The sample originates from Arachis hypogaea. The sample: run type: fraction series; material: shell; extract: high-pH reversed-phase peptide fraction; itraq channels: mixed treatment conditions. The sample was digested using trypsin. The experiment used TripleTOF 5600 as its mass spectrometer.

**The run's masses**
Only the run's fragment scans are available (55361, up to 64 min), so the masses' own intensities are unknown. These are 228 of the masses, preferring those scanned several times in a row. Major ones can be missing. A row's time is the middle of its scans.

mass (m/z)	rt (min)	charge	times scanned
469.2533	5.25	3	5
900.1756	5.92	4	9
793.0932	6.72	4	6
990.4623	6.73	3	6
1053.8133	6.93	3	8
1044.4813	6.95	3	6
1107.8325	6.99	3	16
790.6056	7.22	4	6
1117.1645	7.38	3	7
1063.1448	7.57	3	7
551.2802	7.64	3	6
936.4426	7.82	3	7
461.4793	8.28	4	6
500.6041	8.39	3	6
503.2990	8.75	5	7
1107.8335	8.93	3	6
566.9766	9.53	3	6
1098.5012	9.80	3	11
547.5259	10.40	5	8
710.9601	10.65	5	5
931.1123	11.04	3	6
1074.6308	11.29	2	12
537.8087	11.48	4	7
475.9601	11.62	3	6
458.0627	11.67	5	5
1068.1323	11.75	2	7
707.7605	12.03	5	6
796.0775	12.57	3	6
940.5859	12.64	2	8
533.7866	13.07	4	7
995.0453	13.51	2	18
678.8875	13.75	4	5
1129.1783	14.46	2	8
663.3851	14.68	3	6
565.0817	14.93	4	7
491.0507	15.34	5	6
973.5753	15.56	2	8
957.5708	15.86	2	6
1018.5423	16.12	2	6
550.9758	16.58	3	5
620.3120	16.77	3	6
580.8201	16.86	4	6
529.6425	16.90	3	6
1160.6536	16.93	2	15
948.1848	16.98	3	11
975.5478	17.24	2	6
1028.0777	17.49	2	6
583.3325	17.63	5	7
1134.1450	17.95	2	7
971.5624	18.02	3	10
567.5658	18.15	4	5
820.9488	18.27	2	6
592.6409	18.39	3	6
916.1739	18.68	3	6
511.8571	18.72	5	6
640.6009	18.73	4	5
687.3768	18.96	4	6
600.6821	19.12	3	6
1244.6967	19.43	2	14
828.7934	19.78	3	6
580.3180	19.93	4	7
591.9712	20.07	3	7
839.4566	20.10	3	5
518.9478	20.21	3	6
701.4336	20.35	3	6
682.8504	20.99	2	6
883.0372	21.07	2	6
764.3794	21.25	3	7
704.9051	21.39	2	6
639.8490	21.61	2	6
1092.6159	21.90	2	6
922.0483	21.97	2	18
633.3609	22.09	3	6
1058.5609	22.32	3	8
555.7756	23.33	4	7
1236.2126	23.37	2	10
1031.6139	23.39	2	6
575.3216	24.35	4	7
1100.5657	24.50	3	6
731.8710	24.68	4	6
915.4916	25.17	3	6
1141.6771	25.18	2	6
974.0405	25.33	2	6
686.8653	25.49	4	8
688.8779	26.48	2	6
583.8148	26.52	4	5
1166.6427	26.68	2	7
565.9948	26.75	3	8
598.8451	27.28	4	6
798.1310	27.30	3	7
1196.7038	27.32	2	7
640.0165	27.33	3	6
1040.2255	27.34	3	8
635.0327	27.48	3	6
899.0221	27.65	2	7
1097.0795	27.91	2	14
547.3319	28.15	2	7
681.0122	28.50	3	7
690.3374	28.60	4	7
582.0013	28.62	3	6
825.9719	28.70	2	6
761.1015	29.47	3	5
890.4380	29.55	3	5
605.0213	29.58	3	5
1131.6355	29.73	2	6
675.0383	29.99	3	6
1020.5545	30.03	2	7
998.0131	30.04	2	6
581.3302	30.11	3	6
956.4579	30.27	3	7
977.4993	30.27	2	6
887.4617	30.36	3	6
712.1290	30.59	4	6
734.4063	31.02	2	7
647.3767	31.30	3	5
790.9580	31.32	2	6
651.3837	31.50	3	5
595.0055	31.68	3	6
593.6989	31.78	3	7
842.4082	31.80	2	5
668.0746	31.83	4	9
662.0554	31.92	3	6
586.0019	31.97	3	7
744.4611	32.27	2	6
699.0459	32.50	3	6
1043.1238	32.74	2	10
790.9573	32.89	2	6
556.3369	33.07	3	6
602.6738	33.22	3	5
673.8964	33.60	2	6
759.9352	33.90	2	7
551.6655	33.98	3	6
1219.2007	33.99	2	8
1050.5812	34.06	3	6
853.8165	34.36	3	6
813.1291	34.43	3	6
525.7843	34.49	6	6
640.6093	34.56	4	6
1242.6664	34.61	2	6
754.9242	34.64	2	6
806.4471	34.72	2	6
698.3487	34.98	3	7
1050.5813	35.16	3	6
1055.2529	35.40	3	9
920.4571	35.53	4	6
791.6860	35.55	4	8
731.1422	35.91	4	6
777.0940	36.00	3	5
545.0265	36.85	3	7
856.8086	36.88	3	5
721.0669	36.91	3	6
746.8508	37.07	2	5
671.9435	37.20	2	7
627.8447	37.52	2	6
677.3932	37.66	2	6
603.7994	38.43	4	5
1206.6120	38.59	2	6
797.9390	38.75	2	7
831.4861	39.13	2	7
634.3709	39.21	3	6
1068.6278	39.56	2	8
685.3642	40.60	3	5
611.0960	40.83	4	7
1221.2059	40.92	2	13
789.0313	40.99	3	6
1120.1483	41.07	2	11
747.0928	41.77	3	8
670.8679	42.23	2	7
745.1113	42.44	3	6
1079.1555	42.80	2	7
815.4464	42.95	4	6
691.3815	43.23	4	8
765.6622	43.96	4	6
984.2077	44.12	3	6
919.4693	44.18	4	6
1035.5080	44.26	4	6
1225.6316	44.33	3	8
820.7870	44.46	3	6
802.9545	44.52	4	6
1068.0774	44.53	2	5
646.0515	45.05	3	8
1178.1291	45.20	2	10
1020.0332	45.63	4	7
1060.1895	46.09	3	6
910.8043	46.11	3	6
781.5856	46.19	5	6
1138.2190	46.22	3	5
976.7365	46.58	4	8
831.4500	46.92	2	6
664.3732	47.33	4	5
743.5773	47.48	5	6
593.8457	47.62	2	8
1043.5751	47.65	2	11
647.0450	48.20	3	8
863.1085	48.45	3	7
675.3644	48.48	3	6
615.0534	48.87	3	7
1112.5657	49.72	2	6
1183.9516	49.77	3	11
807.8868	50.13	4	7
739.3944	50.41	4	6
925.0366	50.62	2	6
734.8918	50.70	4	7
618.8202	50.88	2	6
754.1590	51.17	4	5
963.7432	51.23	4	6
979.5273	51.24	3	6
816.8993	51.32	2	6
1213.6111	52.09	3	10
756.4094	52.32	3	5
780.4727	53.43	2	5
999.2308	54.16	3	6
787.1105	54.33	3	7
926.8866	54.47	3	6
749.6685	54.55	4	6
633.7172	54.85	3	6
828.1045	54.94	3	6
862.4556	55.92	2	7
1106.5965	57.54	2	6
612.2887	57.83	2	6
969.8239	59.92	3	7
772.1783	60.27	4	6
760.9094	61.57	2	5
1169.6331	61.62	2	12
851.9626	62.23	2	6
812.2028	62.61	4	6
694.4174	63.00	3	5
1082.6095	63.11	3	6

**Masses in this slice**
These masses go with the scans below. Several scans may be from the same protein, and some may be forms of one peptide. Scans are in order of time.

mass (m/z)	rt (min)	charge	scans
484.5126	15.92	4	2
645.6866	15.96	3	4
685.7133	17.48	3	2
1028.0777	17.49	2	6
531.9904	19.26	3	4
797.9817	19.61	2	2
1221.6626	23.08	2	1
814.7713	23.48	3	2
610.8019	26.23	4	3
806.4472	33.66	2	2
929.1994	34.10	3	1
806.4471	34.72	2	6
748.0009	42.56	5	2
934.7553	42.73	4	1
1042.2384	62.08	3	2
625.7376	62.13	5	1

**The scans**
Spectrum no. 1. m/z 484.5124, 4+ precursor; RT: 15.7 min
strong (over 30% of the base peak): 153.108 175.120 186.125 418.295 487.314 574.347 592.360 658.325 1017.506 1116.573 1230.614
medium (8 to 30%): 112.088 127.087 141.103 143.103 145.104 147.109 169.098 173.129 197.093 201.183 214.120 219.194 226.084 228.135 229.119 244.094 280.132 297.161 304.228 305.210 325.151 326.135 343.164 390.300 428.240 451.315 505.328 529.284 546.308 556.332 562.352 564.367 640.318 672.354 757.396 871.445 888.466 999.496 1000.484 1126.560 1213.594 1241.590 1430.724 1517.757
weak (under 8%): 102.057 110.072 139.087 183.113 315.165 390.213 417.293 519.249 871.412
Candidates, best first:
- (+304.21)-LSSINVENVETNRR, 99%
Source protein: Fructose-bisphosphate aldolase (Ahy_A07g032979, T2B9M0)
Peak identities: {"112.09": "imm R-NH3", "175.12": "y1", "186.13": "int. NV-CO", "214.12": "int. NV", "226.08": "int. EN-H2O", "228.14": "int. IN", "229.12": "int. VE", "244.09": "int. EN", "305.21": "whole tag", "315.17": "int. SIN", "325.15": "int. NVE-H2O", "343.16": "int. NVE", "390.30": "a1", "418.30": "b1", "428.24": "y3-NH3", "487.31": "b2-H2O", "505.33": "b2", "529.28": "y4-NH3", "546.31": "y4", "564.37": "a3", "574.35": "b3-H2O", "592.36": "b3", "658.33": "y5-NH3", "672.35": "y11²⁺", "757.40": "y6-NH3", "871.45": "y7-NH3", "888.47": "y7", "999.50": "y8-H2O", "1000.48": "y8-NH3", "1017.51": "y8", "1116.57": "y9", "1213.59": "y10-NH3", "1230.61": "y10", "1430.72": "y12", "1517.76": "y13"}

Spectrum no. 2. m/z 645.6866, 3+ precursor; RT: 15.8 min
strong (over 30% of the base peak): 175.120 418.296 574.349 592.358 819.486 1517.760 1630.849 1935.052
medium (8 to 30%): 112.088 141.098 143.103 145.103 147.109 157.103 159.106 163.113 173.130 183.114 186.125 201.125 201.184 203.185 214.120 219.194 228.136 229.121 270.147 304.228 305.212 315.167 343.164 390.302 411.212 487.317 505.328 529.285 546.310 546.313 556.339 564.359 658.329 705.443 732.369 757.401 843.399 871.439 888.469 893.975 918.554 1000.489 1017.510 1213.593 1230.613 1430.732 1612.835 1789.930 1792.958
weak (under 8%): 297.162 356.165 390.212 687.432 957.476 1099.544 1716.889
Same neutral mass as scan 1, in a different charge state and at about the same time. The peaks in common include that scan's b3, y1, y4, y7, y8, y10, y12 and y13.
Candidates, best first:
- (+304.21)-LSSINVENVETNRR, 99%
Source protein: Fructose-bisphosphate aldolase (Ahy_A07g032979, T2B9M0)
Peak identities: {"112.09": "imm R-NH3", "173.13": "int. SI-CO", "175.12": "y1", "183.11": "int. SI-H2O", "186.13": "int. NV-CO", "201.13": "int. SI", "214.12": "int. NV", "305.21": "whole tag", "315.17": "int. SIN", "390.30": "a1", "418.30": "b1", "487.32": "b2-H2O", "505.33": "b2", "529.29": "y4-NH3", "546.31": "y4", "564.36": "a3", "574.35": "b3-H2O", "592.36": "b3", "658.33": "y5-NH3", "687.43": "b4-H2O", "705.44": "b4", "819.49": "b5", "871.44": "y7-NH3", "888.47": "y7", "918.55": "b6", "1017.51": "y8", "1099.54": "y9-NH3", "1213.59": "y10-NH3", "1230.61": "y10", "1430.73": "y12", "1517.76": "y13", "1935.05": "precursor"}

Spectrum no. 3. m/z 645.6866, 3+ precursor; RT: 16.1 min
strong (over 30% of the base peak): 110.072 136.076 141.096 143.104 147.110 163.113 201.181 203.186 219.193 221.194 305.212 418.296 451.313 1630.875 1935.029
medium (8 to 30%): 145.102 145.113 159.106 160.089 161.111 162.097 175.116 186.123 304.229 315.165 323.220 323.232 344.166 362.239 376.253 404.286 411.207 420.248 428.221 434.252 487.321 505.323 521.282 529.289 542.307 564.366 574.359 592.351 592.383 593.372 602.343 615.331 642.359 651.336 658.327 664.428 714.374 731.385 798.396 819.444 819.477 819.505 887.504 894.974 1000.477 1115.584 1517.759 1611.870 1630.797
The same precursor as scan 2 and at about the same time. Shared peaks include that scan's b1, b2, b3, b5, y1 and y13.
Candidates, best first:
- (+304.21)-LSSINVENVETNRR, 90%
Source protein: Fructose-bisphosphate aldolase (Ahy_A07g032979, T2B9M0)
Peak identities: {"175.12": "y1", "418.30": "b1", "487.32": "b2-H2O", "505.32": "b2", "529.29": "y4-NH3", "564.37": "a3", "592.35": "b3", "658.33": "y5-NH3", "819.48": "b5", "1000.48": "y8-NH3", "1517.76": "y13", "1935.03": "precursor"}

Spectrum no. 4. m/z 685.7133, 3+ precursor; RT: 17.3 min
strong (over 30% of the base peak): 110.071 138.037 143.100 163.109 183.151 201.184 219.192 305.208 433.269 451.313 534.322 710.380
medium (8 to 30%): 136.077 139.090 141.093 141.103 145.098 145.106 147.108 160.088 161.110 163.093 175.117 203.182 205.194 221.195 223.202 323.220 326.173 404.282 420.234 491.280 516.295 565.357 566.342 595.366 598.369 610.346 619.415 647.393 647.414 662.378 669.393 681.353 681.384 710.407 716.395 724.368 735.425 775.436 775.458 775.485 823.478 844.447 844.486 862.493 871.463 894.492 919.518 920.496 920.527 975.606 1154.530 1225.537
Candidates, best first:
- (+304.21)-QTLQSLC(+57.02)PIDGSK(+304.21), 99%
Source protein: peroxidase (Ahy_B04g069830, A0A444ZDP0)
Peak identities: {"305.21": "whole tag", "433.27": "b1", "451.31": "y1", "534.32": "b2", "595.37": "y3", "619.42": "a3", "647.39": "b3", "710.41": "y4", "775.46": "b4", "823.48": "y5", "844.49": "b5-H2O", "862.49": "b5", "920.53": "y6"}

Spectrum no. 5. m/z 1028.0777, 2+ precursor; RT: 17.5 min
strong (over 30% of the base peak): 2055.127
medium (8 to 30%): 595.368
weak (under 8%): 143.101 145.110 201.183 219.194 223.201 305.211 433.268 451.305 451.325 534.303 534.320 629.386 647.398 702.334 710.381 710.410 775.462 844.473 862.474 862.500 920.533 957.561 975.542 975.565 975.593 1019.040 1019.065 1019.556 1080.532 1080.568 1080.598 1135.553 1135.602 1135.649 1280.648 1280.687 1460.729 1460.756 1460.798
Same neutral mass as scan 4, in a different charge state and at about the same time. The peaks in common include scan 4's b2, b3, b4, b5, y1, y3, y4 and y6.
Candidates, best first:
- (+304.21)-QTLQSLC(+57.02)PIDGSK(+304.21), 99%
Source protein: peroxidase (Ahy_B04g069830, A0A444ZDP0)
Peak identities: {"305.21": "whole tag", "433.27": "b1", "451.33": "y1", "534.32": "b2", "595.37": "y3", "629.39": "b3-H2O", "647.40": "b3", "710.41": "y4", "775.46": "b4", "844.47": "b5-H2O", "862.50": "b5", "920.53": "y6", "957.56": "b6-H2O", "975.57": "b6", "1019.07": "precursor-H2O²⁺", "1019.56": "precursor-NH3²⁺", "1080.57": "y7", "1135.60": "b7", "1280.69": "y9", "1460.76": "b10", "2055.13": "precursor"}

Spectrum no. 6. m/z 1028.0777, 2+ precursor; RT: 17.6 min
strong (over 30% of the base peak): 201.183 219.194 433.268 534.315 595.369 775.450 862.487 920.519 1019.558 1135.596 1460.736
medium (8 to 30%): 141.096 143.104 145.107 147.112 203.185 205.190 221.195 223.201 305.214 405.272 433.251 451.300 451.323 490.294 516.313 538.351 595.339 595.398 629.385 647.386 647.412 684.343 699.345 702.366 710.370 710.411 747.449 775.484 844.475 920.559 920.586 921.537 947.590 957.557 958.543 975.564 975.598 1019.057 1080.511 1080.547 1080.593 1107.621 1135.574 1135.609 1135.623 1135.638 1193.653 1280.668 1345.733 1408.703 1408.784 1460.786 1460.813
The same precursor as scan 5 and at about the same time. The peaks in common include that scan's b7, b10, y1, y3, y4, y6, y7 and y9.
Candidates, best first:
- (+304.21)-QTLQSLC(+57.02)PIDGSK(+304.21), 99%
Source protein: peroxidase (Ahy_B04g069830, A0A444ZDP0)
Peak identities: {"405.27": "a1", "433.27": "b1", "451.32": "y1", "516.31": "b2-H2O", "534.32": "b2", "538.35": "y2", "595.37": "y3", "629.39": "b3-H2O", "647.41": "b3", "710.41": "y4", "775.45": "b4", "844.48": "b5-H2O", "862.49": "b5", "920.52": "y6", "957.56": "b6-H2O", "958.54": "b6-NH3", "975.56": "b6", "1019.06": "precursor-H2O²⁺", "1019.56": "precursor-NH3²⁺", "1080.55": "y7", "1135.61": "b7", "1193.65": "y8", "1280.67": "y9", "1345.73": "b9", "1460.79": "b10"}

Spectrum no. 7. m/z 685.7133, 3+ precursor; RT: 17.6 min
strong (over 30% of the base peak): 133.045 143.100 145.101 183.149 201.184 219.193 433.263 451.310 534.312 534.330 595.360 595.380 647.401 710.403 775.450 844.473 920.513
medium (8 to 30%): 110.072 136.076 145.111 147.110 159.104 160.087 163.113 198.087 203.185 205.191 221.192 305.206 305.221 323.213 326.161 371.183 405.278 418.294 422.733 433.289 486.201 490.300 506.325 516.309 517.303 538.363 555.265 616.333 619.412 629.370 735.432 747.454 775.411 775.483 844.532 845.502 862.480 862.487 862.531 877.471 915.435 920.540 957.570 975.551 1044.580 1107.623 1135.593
The same precursor as scan 4 and at about the same time. Recurring here: scan 4's b2, b3, b4, b5, y1, y3, y4 and y6.
Candidates, best first:
- (+304.21)-QTLQSLC(+57.02)PIDGSK(+304.21), 99%
Source protein: peroxidase (Ahy_B04g069830, A0A444ZDP0)
Peak identities: {"405.28": "a1", "433.26": "b1", "451.31": "y1", "506.33": "a2", "516.31": "b2-H2O", "534.31": "b2", "595.38": "y3", "619.41": "a3", "647.40": "b3", "710.40": "y4", "747.45": "a4", "775.45": "b4", "844.47": "b5-H2O", "862.49": "b5", "920.54": "y6", "957.57": "b6-H2O", "975.55": "b6", "1135.59": "b7"}

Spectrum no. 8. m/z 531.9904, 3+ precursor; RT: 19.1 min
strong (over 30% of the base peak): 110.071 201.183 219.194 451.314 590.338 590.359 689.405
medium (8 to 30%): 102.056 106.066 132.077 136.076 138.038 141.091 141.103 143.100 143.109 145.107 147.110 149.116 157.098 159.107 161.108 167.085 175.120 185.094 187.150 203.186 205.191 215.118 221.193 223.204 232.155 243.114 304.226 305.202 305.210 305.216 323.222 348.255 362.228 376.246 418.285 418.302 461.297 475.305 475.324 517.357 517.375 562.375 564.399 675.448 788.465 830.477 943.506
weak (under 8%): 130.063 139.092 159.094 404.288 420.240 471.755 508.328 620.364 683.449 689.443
Candidates, best first:
- (+304.21)-GLN(+0.98)VVNQIK(+304.21), 99%
Source protein: peroxidase (Ahy_B04g069830, A0A444ZDP0)
Peak identities: {"305.21": "whole tag", "362.23": "b1", "451.31": "y1", "475.31": "b2", "564.40": "y2", "590.34": "b3", "689.41": "b4", "788.47": "b5"}

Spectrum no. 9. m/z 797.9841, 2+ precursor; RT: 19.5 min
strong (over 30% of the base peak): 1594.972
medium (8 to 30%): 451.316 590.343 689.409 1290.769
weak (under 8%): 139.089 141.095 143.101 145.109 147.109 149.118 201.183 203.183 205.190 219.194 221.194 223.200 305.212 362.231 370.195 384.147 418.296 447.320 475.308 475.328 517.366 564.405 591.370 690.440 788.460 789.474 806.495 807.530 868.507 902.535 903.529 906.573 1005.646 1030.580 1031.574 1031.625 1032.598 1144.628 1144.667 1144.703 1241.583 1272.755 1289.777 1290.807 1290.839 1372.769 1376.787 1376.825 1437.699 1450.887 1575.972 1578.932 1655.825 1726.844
Compared with scan 8, the neutral mass is about 1.00 Da heavier. Shared peaks include scan 8's b1, b3, b4, y1 and y2.
Candidates, best first:
- (+304.21)-GLN(+0.98)VVNQ(+0.98)IK(+304.21), 70%
- (+304.21)-GLN(+0.98)VVN(+0.98)QIK(+304.21), 25%
Positional isomers that this scan does not fully resolve.
Source protein: peroxidase (Ahy_B04g069830, A0A444ZDP0)
Peak identities, taking the likeliest candidate: {"305.21": "whole tag", "362.23": "b1", "447.32": "a2", "451.32": "y1", "475.33": "b2", "564.41": "y2", "590.34": "b3", "689.41": "b4", "789.47": "precursor-NH3²⁺", "902.54": "b6", "906.57": "y5", "1005.65": "y6", "1031.57": "b7", "1144.67": "b8", "1594.97": "precursor"}

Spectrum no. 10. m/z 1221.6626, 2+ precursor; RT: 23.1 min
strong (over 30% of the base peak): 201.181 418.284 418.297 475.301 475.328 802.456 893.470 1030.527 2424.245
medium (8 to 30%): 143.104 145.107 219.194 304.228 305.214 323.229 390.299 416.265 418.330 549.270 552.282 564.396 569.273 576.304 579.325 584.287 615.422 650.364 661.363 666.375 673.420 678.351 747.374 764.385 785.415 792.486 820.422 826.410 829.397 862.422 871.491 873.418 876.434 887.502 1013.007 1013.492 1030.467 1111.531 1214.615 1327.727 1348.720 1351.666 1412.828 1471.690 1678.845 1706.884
Candidates, best first:
- (+304.21)-IGPTEPSELAIHENAYGLAR, 90%
Source protein: Fructose-bisphosphate aldolase (Ahy_A07g032979, T2B9M0)
Peak identities: {"305.21": "whole tag", "390.30": "a1", "416.27": "y4", "418.30": "b1", "579.33": "y5", "650.36": "y6", "673.42": "b4", "747.37": "y7-NH3", "802.46": "b5", "1013.01": "y19²⁺", "1013.49": "y9-NH3", "1327.73": "y12"}

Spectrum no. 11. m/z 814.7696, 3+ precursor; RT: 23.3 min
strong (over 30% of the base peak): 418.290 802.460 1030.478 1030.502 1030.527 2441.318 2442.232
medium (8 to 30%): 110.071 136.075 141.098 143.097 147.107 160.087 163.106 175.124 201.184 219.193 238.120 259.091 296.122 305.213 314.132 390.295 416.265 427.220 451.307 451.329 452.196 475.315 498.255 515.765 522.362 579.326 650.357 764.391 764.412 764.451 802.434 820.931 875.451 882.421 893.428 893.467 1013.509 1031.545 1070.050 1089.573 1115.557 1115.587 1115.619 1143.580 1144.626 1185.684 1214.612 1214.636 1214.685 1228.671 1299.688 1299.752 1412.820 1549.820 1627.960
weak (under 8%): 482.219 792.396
The same neutral mass as scan 10, at another charge and at about the same time. Shared peaks include scan 10's b1, b5, y4, y5 and y6.
Candidates, best first:
- (+304.21)-IGPTEPSELAIHENAYGLAR, 99%
Source protein: Fructose-bisphosphate aldolase (Ahy_A07g032979, T2B9M0)
Peak identities: {"110.07": "imm H", "136.08": "imm Y", "296.12": "int. EPS-H2O", "305.21": "whole tag", "314.13": "int. EPS", "390.30": "a1", "416.27": "y4", "418.29": "b1", "427.22": "int. PSEL", "475.32": "b2", "498.26": "int. PSELA", "515.77": "y9²⁺", "579.33": "y5", "650.36": "y6", "764.41": "y7", "802.46": "b5", "820.93": "y15²⁺", "875.45": "y8-H2O", "1030.50": "y9", "1115.59": "b8", "1143.58": "y10", "1214.64": "y11", "1228.67": "b9", "1299.69": "b10", "1412.82": "b11"}

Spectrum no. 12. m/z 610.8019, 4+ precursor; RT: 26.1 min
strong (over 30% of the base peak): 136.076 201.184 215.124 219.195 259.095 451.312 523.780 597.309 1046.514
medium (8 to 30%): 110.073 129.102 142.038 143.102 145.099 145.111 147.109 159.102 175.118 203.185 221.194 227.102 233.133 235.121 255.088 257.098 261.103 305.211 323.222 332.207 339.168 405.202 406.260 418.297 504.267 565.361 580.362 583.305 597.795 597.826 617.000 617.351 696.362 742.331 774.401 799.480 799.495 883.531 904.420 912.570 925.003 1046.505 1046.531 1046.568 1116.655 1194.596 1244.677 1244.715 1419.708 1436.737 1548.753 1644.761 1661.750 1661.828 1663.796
Candidates, best first:
- (+304.21)-LEGGGAEAGSEQRYNDLLTR, 30%
Source protein: Uncharacterized protein (Ahy_A03g014914, A0A445DYY5), if the peptide is right
Peak identities: {"136.08": "imm Y", "175.12": "y1", "305.21": "whole tag", "418.30": "b1", "617.35": "y5", "1046.53": "b9"}

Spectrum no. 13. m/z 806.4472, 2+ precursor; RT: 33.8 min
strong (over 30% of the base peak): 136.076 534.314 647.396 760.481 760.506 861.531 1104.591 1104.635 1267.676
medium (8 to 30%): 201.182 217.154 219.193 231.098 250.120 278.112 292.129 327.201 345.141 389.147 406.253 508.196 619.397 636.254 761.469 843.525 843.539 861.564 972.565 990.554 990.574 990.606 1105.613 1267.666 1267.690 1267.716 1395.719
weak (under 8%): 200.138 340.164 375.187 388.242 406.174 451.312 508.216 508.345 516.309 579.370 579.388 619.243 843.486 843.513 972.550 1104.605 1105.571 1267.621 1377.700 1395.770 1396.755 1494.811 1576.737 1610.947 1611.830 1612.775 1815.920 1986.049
Candidates, best first:
- (+304.21)-TQLITENYQVV, 99%
Source protein: Coatomer subunit delta (Ahy_A09g041969, A0A445BEC7)
Peak identities: {"136.08": "imm Y", "217.15": "y2", "231.10": "int. TE", "278.11": "int. NY", "292.13": "int. YQ", "327.20": "y3-H2O", "345.14": "int. TEN", "406.17": "int. NYQ", "406.25": "b1", "516.31": "b2-H2O", "534.31": "b2", "619.40": "a3", "647.40": "b3", "760.48": "b4", "843.53": "b5-H2O", "861.53": "b5", "972.57": "b6-H2O", "990.57": "b6", "1104.64": "b7", "1267.69": "b8", "1395.72": "b9", "1494.81": "b10"}

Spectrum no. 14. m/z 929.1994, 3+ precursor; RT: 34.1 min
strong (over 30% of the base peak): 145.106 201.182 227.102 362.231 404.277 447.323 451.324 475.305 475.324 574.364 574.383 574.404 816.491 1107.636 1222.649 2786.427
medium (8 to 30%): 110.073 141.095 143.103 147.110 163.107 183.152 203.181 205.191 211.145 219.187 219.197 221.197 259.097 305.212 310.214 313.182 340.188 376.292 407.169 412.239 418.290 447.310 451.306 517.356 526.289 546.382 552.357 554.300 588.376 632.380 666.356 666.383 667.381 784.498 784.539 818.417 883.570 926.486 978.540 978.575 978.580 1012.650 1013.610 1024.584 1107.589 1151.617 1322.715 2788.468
Candidates, best first:
- (+304.21)-GLVPIVEPEILVDGPHDIHK(+304.21), 99%
Source protein: Fructose-bisphosphate aldolase (Ahy_A07g032979, T2B9M0)
Peak identities: {"110.07": "imm H", "305.21": "whole tag", "310.21": "int. LVP", "340.19": "int. PEI", "362.23": "b1", "407.17": "int. DGPH", "447.32": "a2", "451.32": "y1", "475.32": "b2", "546.38": "a3", "574.38": "b3", "588.38": "y2", "784.54": "b5", "816.49": "y4", "1012.65": "b7", "1107.64": "y7", "1222.65": "y8"}

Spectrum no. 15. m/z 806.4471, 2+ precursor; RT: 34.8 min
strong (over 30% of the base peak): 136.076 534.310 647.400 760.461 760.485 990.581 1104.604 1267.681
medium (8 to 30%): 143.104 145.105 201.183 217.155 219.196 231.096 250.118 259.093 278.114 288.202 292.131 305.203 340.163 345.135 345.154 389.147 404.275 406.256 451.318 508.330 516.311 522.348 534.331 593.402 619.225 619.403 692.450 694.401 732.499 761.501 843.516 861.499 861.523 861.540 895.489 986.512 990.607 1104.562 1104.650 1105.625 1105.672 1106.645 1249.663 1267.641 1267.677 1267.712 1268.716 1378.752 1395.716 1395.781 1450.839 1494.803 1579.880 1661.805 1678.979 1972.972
The same precursor as scan 13. Shared peaks include scan 13's b3, b4, b5, b6, b8, b9, b10 and y2.
Candidates, best first:
- (+304.21)-TQLITENYQVV, 99%
Source protein: Coatomer subunit delta (Ahy_A09g041969, A0A445BEC7)
Peak identities: {"136.08": "imm Y", "217.16": "y2", "231.10": "int. TE", "250.12": "int. NY-CO", "278.11": "int. NY", "406.26": "b1", "516.31": "b2-H2O", "534.31": "b2", "619.40": "a3", "647.40": "b3", "760.49": "b4", "843.52": "b5-H2O", "861.54": "b5", "990.58": "b6", "1104.60": "b7", "1249.66": "b8-H2O", "1267.68": "b8", "1395.72": "b9", "1494.80": "b10"}

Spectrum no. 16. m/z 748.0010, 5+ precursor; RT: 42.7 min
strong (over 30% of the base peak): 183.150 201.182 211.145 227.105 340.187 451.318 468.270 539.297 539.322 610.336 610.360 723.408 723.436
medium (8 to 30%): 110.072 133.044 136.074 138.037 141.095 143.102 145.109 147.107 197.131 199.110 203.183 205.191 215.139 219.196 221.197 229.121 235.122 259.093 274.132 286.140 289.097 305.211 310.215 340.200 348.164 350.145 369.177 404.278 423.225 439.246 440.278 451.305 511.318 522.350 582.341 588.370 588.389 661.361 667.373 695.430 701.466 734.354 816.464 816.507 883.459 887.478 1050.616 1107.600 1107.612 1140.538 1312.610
Compared with scan 14, this peptide measures about 950.39 Da heavier. The peaks in common include that scan's y1, y2 and y7. Shifted by that mass: scan 14's b1 to 1312.61 (b9 here).
Candidates, best first:
- (+304.21)-YAAIC(+57.02)QEN(+0.98)GLVPIVEPEILVDGPHDIHK(+304.21), 85%
Source protein: Fructose-bisphosphate aldolase (Ahy_A07g032979, T2B9M0)
Peak identities: {"110.07": "imm H", "133.04": "imm C(cam)", "136.07": "imm Y", "286.14": "int. N(+0.98)GL", "305.21": "whole tag", "340.19": "int. PEI", "350.15": "int. PHD", "369.18": "int. VDGP", "440.28": "a1", "451.32": "y1", "468.27": "b1", "511.32": "a2", "539.32": "b2", "588.37": "y2", "610.36": "b3", "661.36": "y9²⁺", "701.47": "y3", "723.44": "b4", "883.46": "b5", "887.48": "y13²⁺", "1050.62": "y6", "1107.61": "y7", "1312.61": "b9"}

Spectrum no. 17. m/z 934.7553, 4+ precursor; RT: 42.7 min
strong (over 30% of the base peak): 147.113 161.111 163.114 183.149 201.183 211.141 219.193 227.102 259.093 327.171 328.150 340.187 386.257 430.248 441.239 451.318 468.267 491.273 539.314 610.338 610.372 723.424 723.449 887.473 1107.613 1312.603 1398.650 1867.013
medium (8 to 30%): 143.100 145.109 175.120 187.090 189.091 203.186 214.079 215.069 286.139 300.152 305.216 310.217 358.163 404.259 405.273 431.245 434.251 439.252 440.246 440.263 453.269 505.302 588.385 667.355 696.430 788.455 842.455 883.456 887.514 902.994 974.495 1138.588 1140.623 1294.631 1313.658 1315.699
Same neutral mass as scan 16, at another charge and at about the same time. Recurring here: that scan's b1, b2, b4, b5, b9, y1, y7 and y13²⁺.
Candidates, best first:
- (+304.21)-YAAIC(+57.02)QEN(+0.98)GLVPIVEPEILVDGPHDIHK(+304.21), 85%
Source protein: Fructose-bisphosphate aldolase (Ahy_A07g032979, T2B9M0)
Peak identities: {"286.14": "int. N(+0.98)GL", "439.25": "int. PIVE", "441.24": "y9³⁺", "451.32": "y1", "453.27": "int. PEIL", "468.27": "b1", "539.31": "b2", "588.39": "y2", "610.34": "b3", "723.42": "b4", "883.46": "b5", "887.47": "y13²⁺", "1107.61": "y7", "1312.60": "b9"}

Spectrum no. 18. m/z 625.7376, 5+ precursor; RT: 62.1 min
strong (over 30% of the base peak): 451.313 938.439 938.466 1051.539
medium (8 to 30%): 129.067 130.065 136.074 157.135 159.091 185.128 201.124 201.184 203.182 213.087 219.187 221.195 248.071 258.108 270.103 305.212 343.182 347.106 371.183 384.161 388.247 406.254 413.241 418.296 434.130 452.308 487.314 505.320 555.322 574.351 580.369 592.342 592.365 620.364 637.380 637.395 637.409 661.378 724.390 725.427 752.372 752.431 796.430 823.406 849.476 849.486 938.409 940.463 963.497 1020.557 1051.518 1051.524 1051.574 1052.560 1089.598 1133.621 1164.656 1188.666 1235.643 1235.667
Candidates, best first:
- (+304.21)-TVSC(+57.02)ADILALGAEISSVLGGGPDWK(+304.21), 99%
Source protein: peroxidase (Ahy_B04g069830, A0A444ZDP0)
Peak identities: {"159.09": "imm W", "258.11": "int. GAE", "305.21": "whole tag", "406.25": "b1", "413.24": "int. ADIL", "434.13": "int. SC(+57.02)AD", "451.31": "y1", "487.31": "b2-H2O", "505.32": "b2", "574.35": "b3-H2O", "592.37": "b3", "620.36": "y2-NH3", "637.40": "y2", "752.43": "y3", "849.48": "y4", "938.47": "b6", "1020.56": "y7", "1051.54": "b7", "1133.62": "y8", "1235.67": "b9"}

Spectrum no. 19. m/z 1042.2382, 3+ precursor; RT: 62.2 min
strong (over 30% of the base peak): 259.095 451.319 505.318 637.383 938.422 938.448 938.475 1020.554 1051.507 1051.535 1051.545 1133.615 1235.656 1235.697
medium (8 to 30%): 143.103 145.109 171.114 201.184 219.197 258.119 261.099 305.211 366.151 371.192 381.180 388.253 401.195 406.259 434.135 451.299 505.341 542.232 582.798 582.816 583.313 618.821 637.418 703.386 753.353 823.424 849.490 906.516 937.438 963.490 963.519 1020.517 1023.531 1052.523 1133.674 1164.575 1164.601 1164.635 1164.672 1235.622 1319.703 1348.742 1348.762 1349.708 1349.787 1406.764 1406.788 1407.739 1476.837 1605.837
Same neutral mass as scan 18, in a different charge state and at about the same time. The peaks in common include that scan's b1, b6, b7, b9, y1, y4, y7 and y8.
Candidates, best first:
- (+304.21)-TVSC(+57.02)ADILALGAEISSVLGGGPDWK(+304.21), 99%
Source protein: peroxidase (Ahy_B04g069830, A0A444ZDP0)
Peak identities: {"305.21": "whole tag", "371.19": "int. LGAE", "406.26": "b1", "434.14": "int. SC(+57.02)AD", "451.32": "y1", "823.42": "b5", "849.49": "y4", "906.52": "y5", "938.45": "b6", "963.52": "y6", "1020.55": "y7", "1051.54": "b7", "1133.62": "y8", "1164.64": "b8", "1235.66": "b9", "1319.70": "y10", "1348.74": "b10", "1406.76": "y11", "1605.84": "b13"}

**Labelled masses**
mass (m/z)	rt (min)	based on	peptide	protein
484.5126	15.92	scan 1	(+304.21)-LSSINVENVETNRR	Fructose-bisphosphate aldolase (T2B9M0)
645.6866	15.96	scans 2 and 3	(+304.21)-LSSINVENVETNRR	Fructose-bisphosphate aldolase (T2B9M0)
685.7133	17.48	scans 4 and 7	(+304.21)-QTLQSLC(+57.02)PIDGSK(+304.21)	peroxidase (A0A444ZDP0)
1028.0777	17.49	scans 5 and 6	(+304.21)-QTLQSLC(+57.02)PIDGSK(+304.21)	peroxidase (A0A444ZDP0)
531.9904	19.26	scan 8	(+304.21)-GLN(+0.98)VVNQIK(+304.21)	peroxidase (A0A444ZDP0)
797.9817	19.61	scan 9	(+304.21)-GLN(+0.98)VVNQ(+0.98)IK(+304.21) (site uncertain)	peroxidase (A0A444ZDP0)
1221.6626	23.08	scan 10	(+304.21)-IGPTEPSELAIHENAYGLAR	Fructose-bisphosphate aldolase (T2B9M0)
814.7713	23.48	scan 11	(+304.21)-IGPTEPSELAIHENAYGLAR	Fructose-bisphosphate aldolase (T2B9M0)
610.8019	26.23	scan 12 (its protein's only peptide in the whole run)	(+304.21)-LEGGGAEAGSEQRYNDLLTR (only a guess)	Uncharacterized protein (A0A445DYY5), if the peptide is right (rests on one peptide)
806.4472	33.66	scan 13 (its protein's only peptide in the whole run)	(+304.21)-TQLITENYQVV	Coatomer subunit delta (A0A445BEC7) (rests on one peptide)
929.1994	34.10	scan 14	(+304.21)-GLVPIVEPEILVDGPHDIHK(+304.21)	Fructose-bisphosphate aldolase (T2B9M0)
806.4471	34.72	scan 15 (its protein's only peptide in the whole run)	(+304.21)-TQLITENYQVV	Coatomer subunit delta (A0A445BEC7) (rests on one peptide)
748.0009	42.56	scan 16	(+304.21)-YAAIC(+57.02)QEN(+0.98)GLVPIVEPEILVDGPHDIHK(+304.21)	Fructose-bisphosphate aldolase (T2B9M0)
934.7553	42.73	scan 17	(+304.21)-YAAIC(+57.02)QEN(+0.98)GLVPIVEPEILVDGPHDIHK(+304.21)	Fructose-bisphosphate aldolase (T2B9M0)
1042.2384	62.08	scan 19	(+304.21)-TVSC(+57.02)ADILALGAEISSVLGGGPDWK(+304.21)	peroxidase (A0A444ZDP0)
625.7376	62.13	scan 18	(+304.21)-TVSC(+57.02)ADILALGAEISSVLGGGPDWK(+304.21)	peroxidase (A0A444ZDP0)

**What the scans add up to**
- Scans 1, 2, 3, 10, 11, 14, 16 and 17: 4 peptides of Fructose-bisphosphate aldolase (Ahy_A07g032979, T2B9M0). These scans cover residues 40-53 and 149-196 of its 358 residues.
- Scans 4, 5, 6, 7, 8, 9, 18 and 19: 3 peptides of peroxidase (Ahy_B04g069830, A0A444ZDP0). These scans cover residues 104-112, 122-146 and 230-242 of its 634 residues.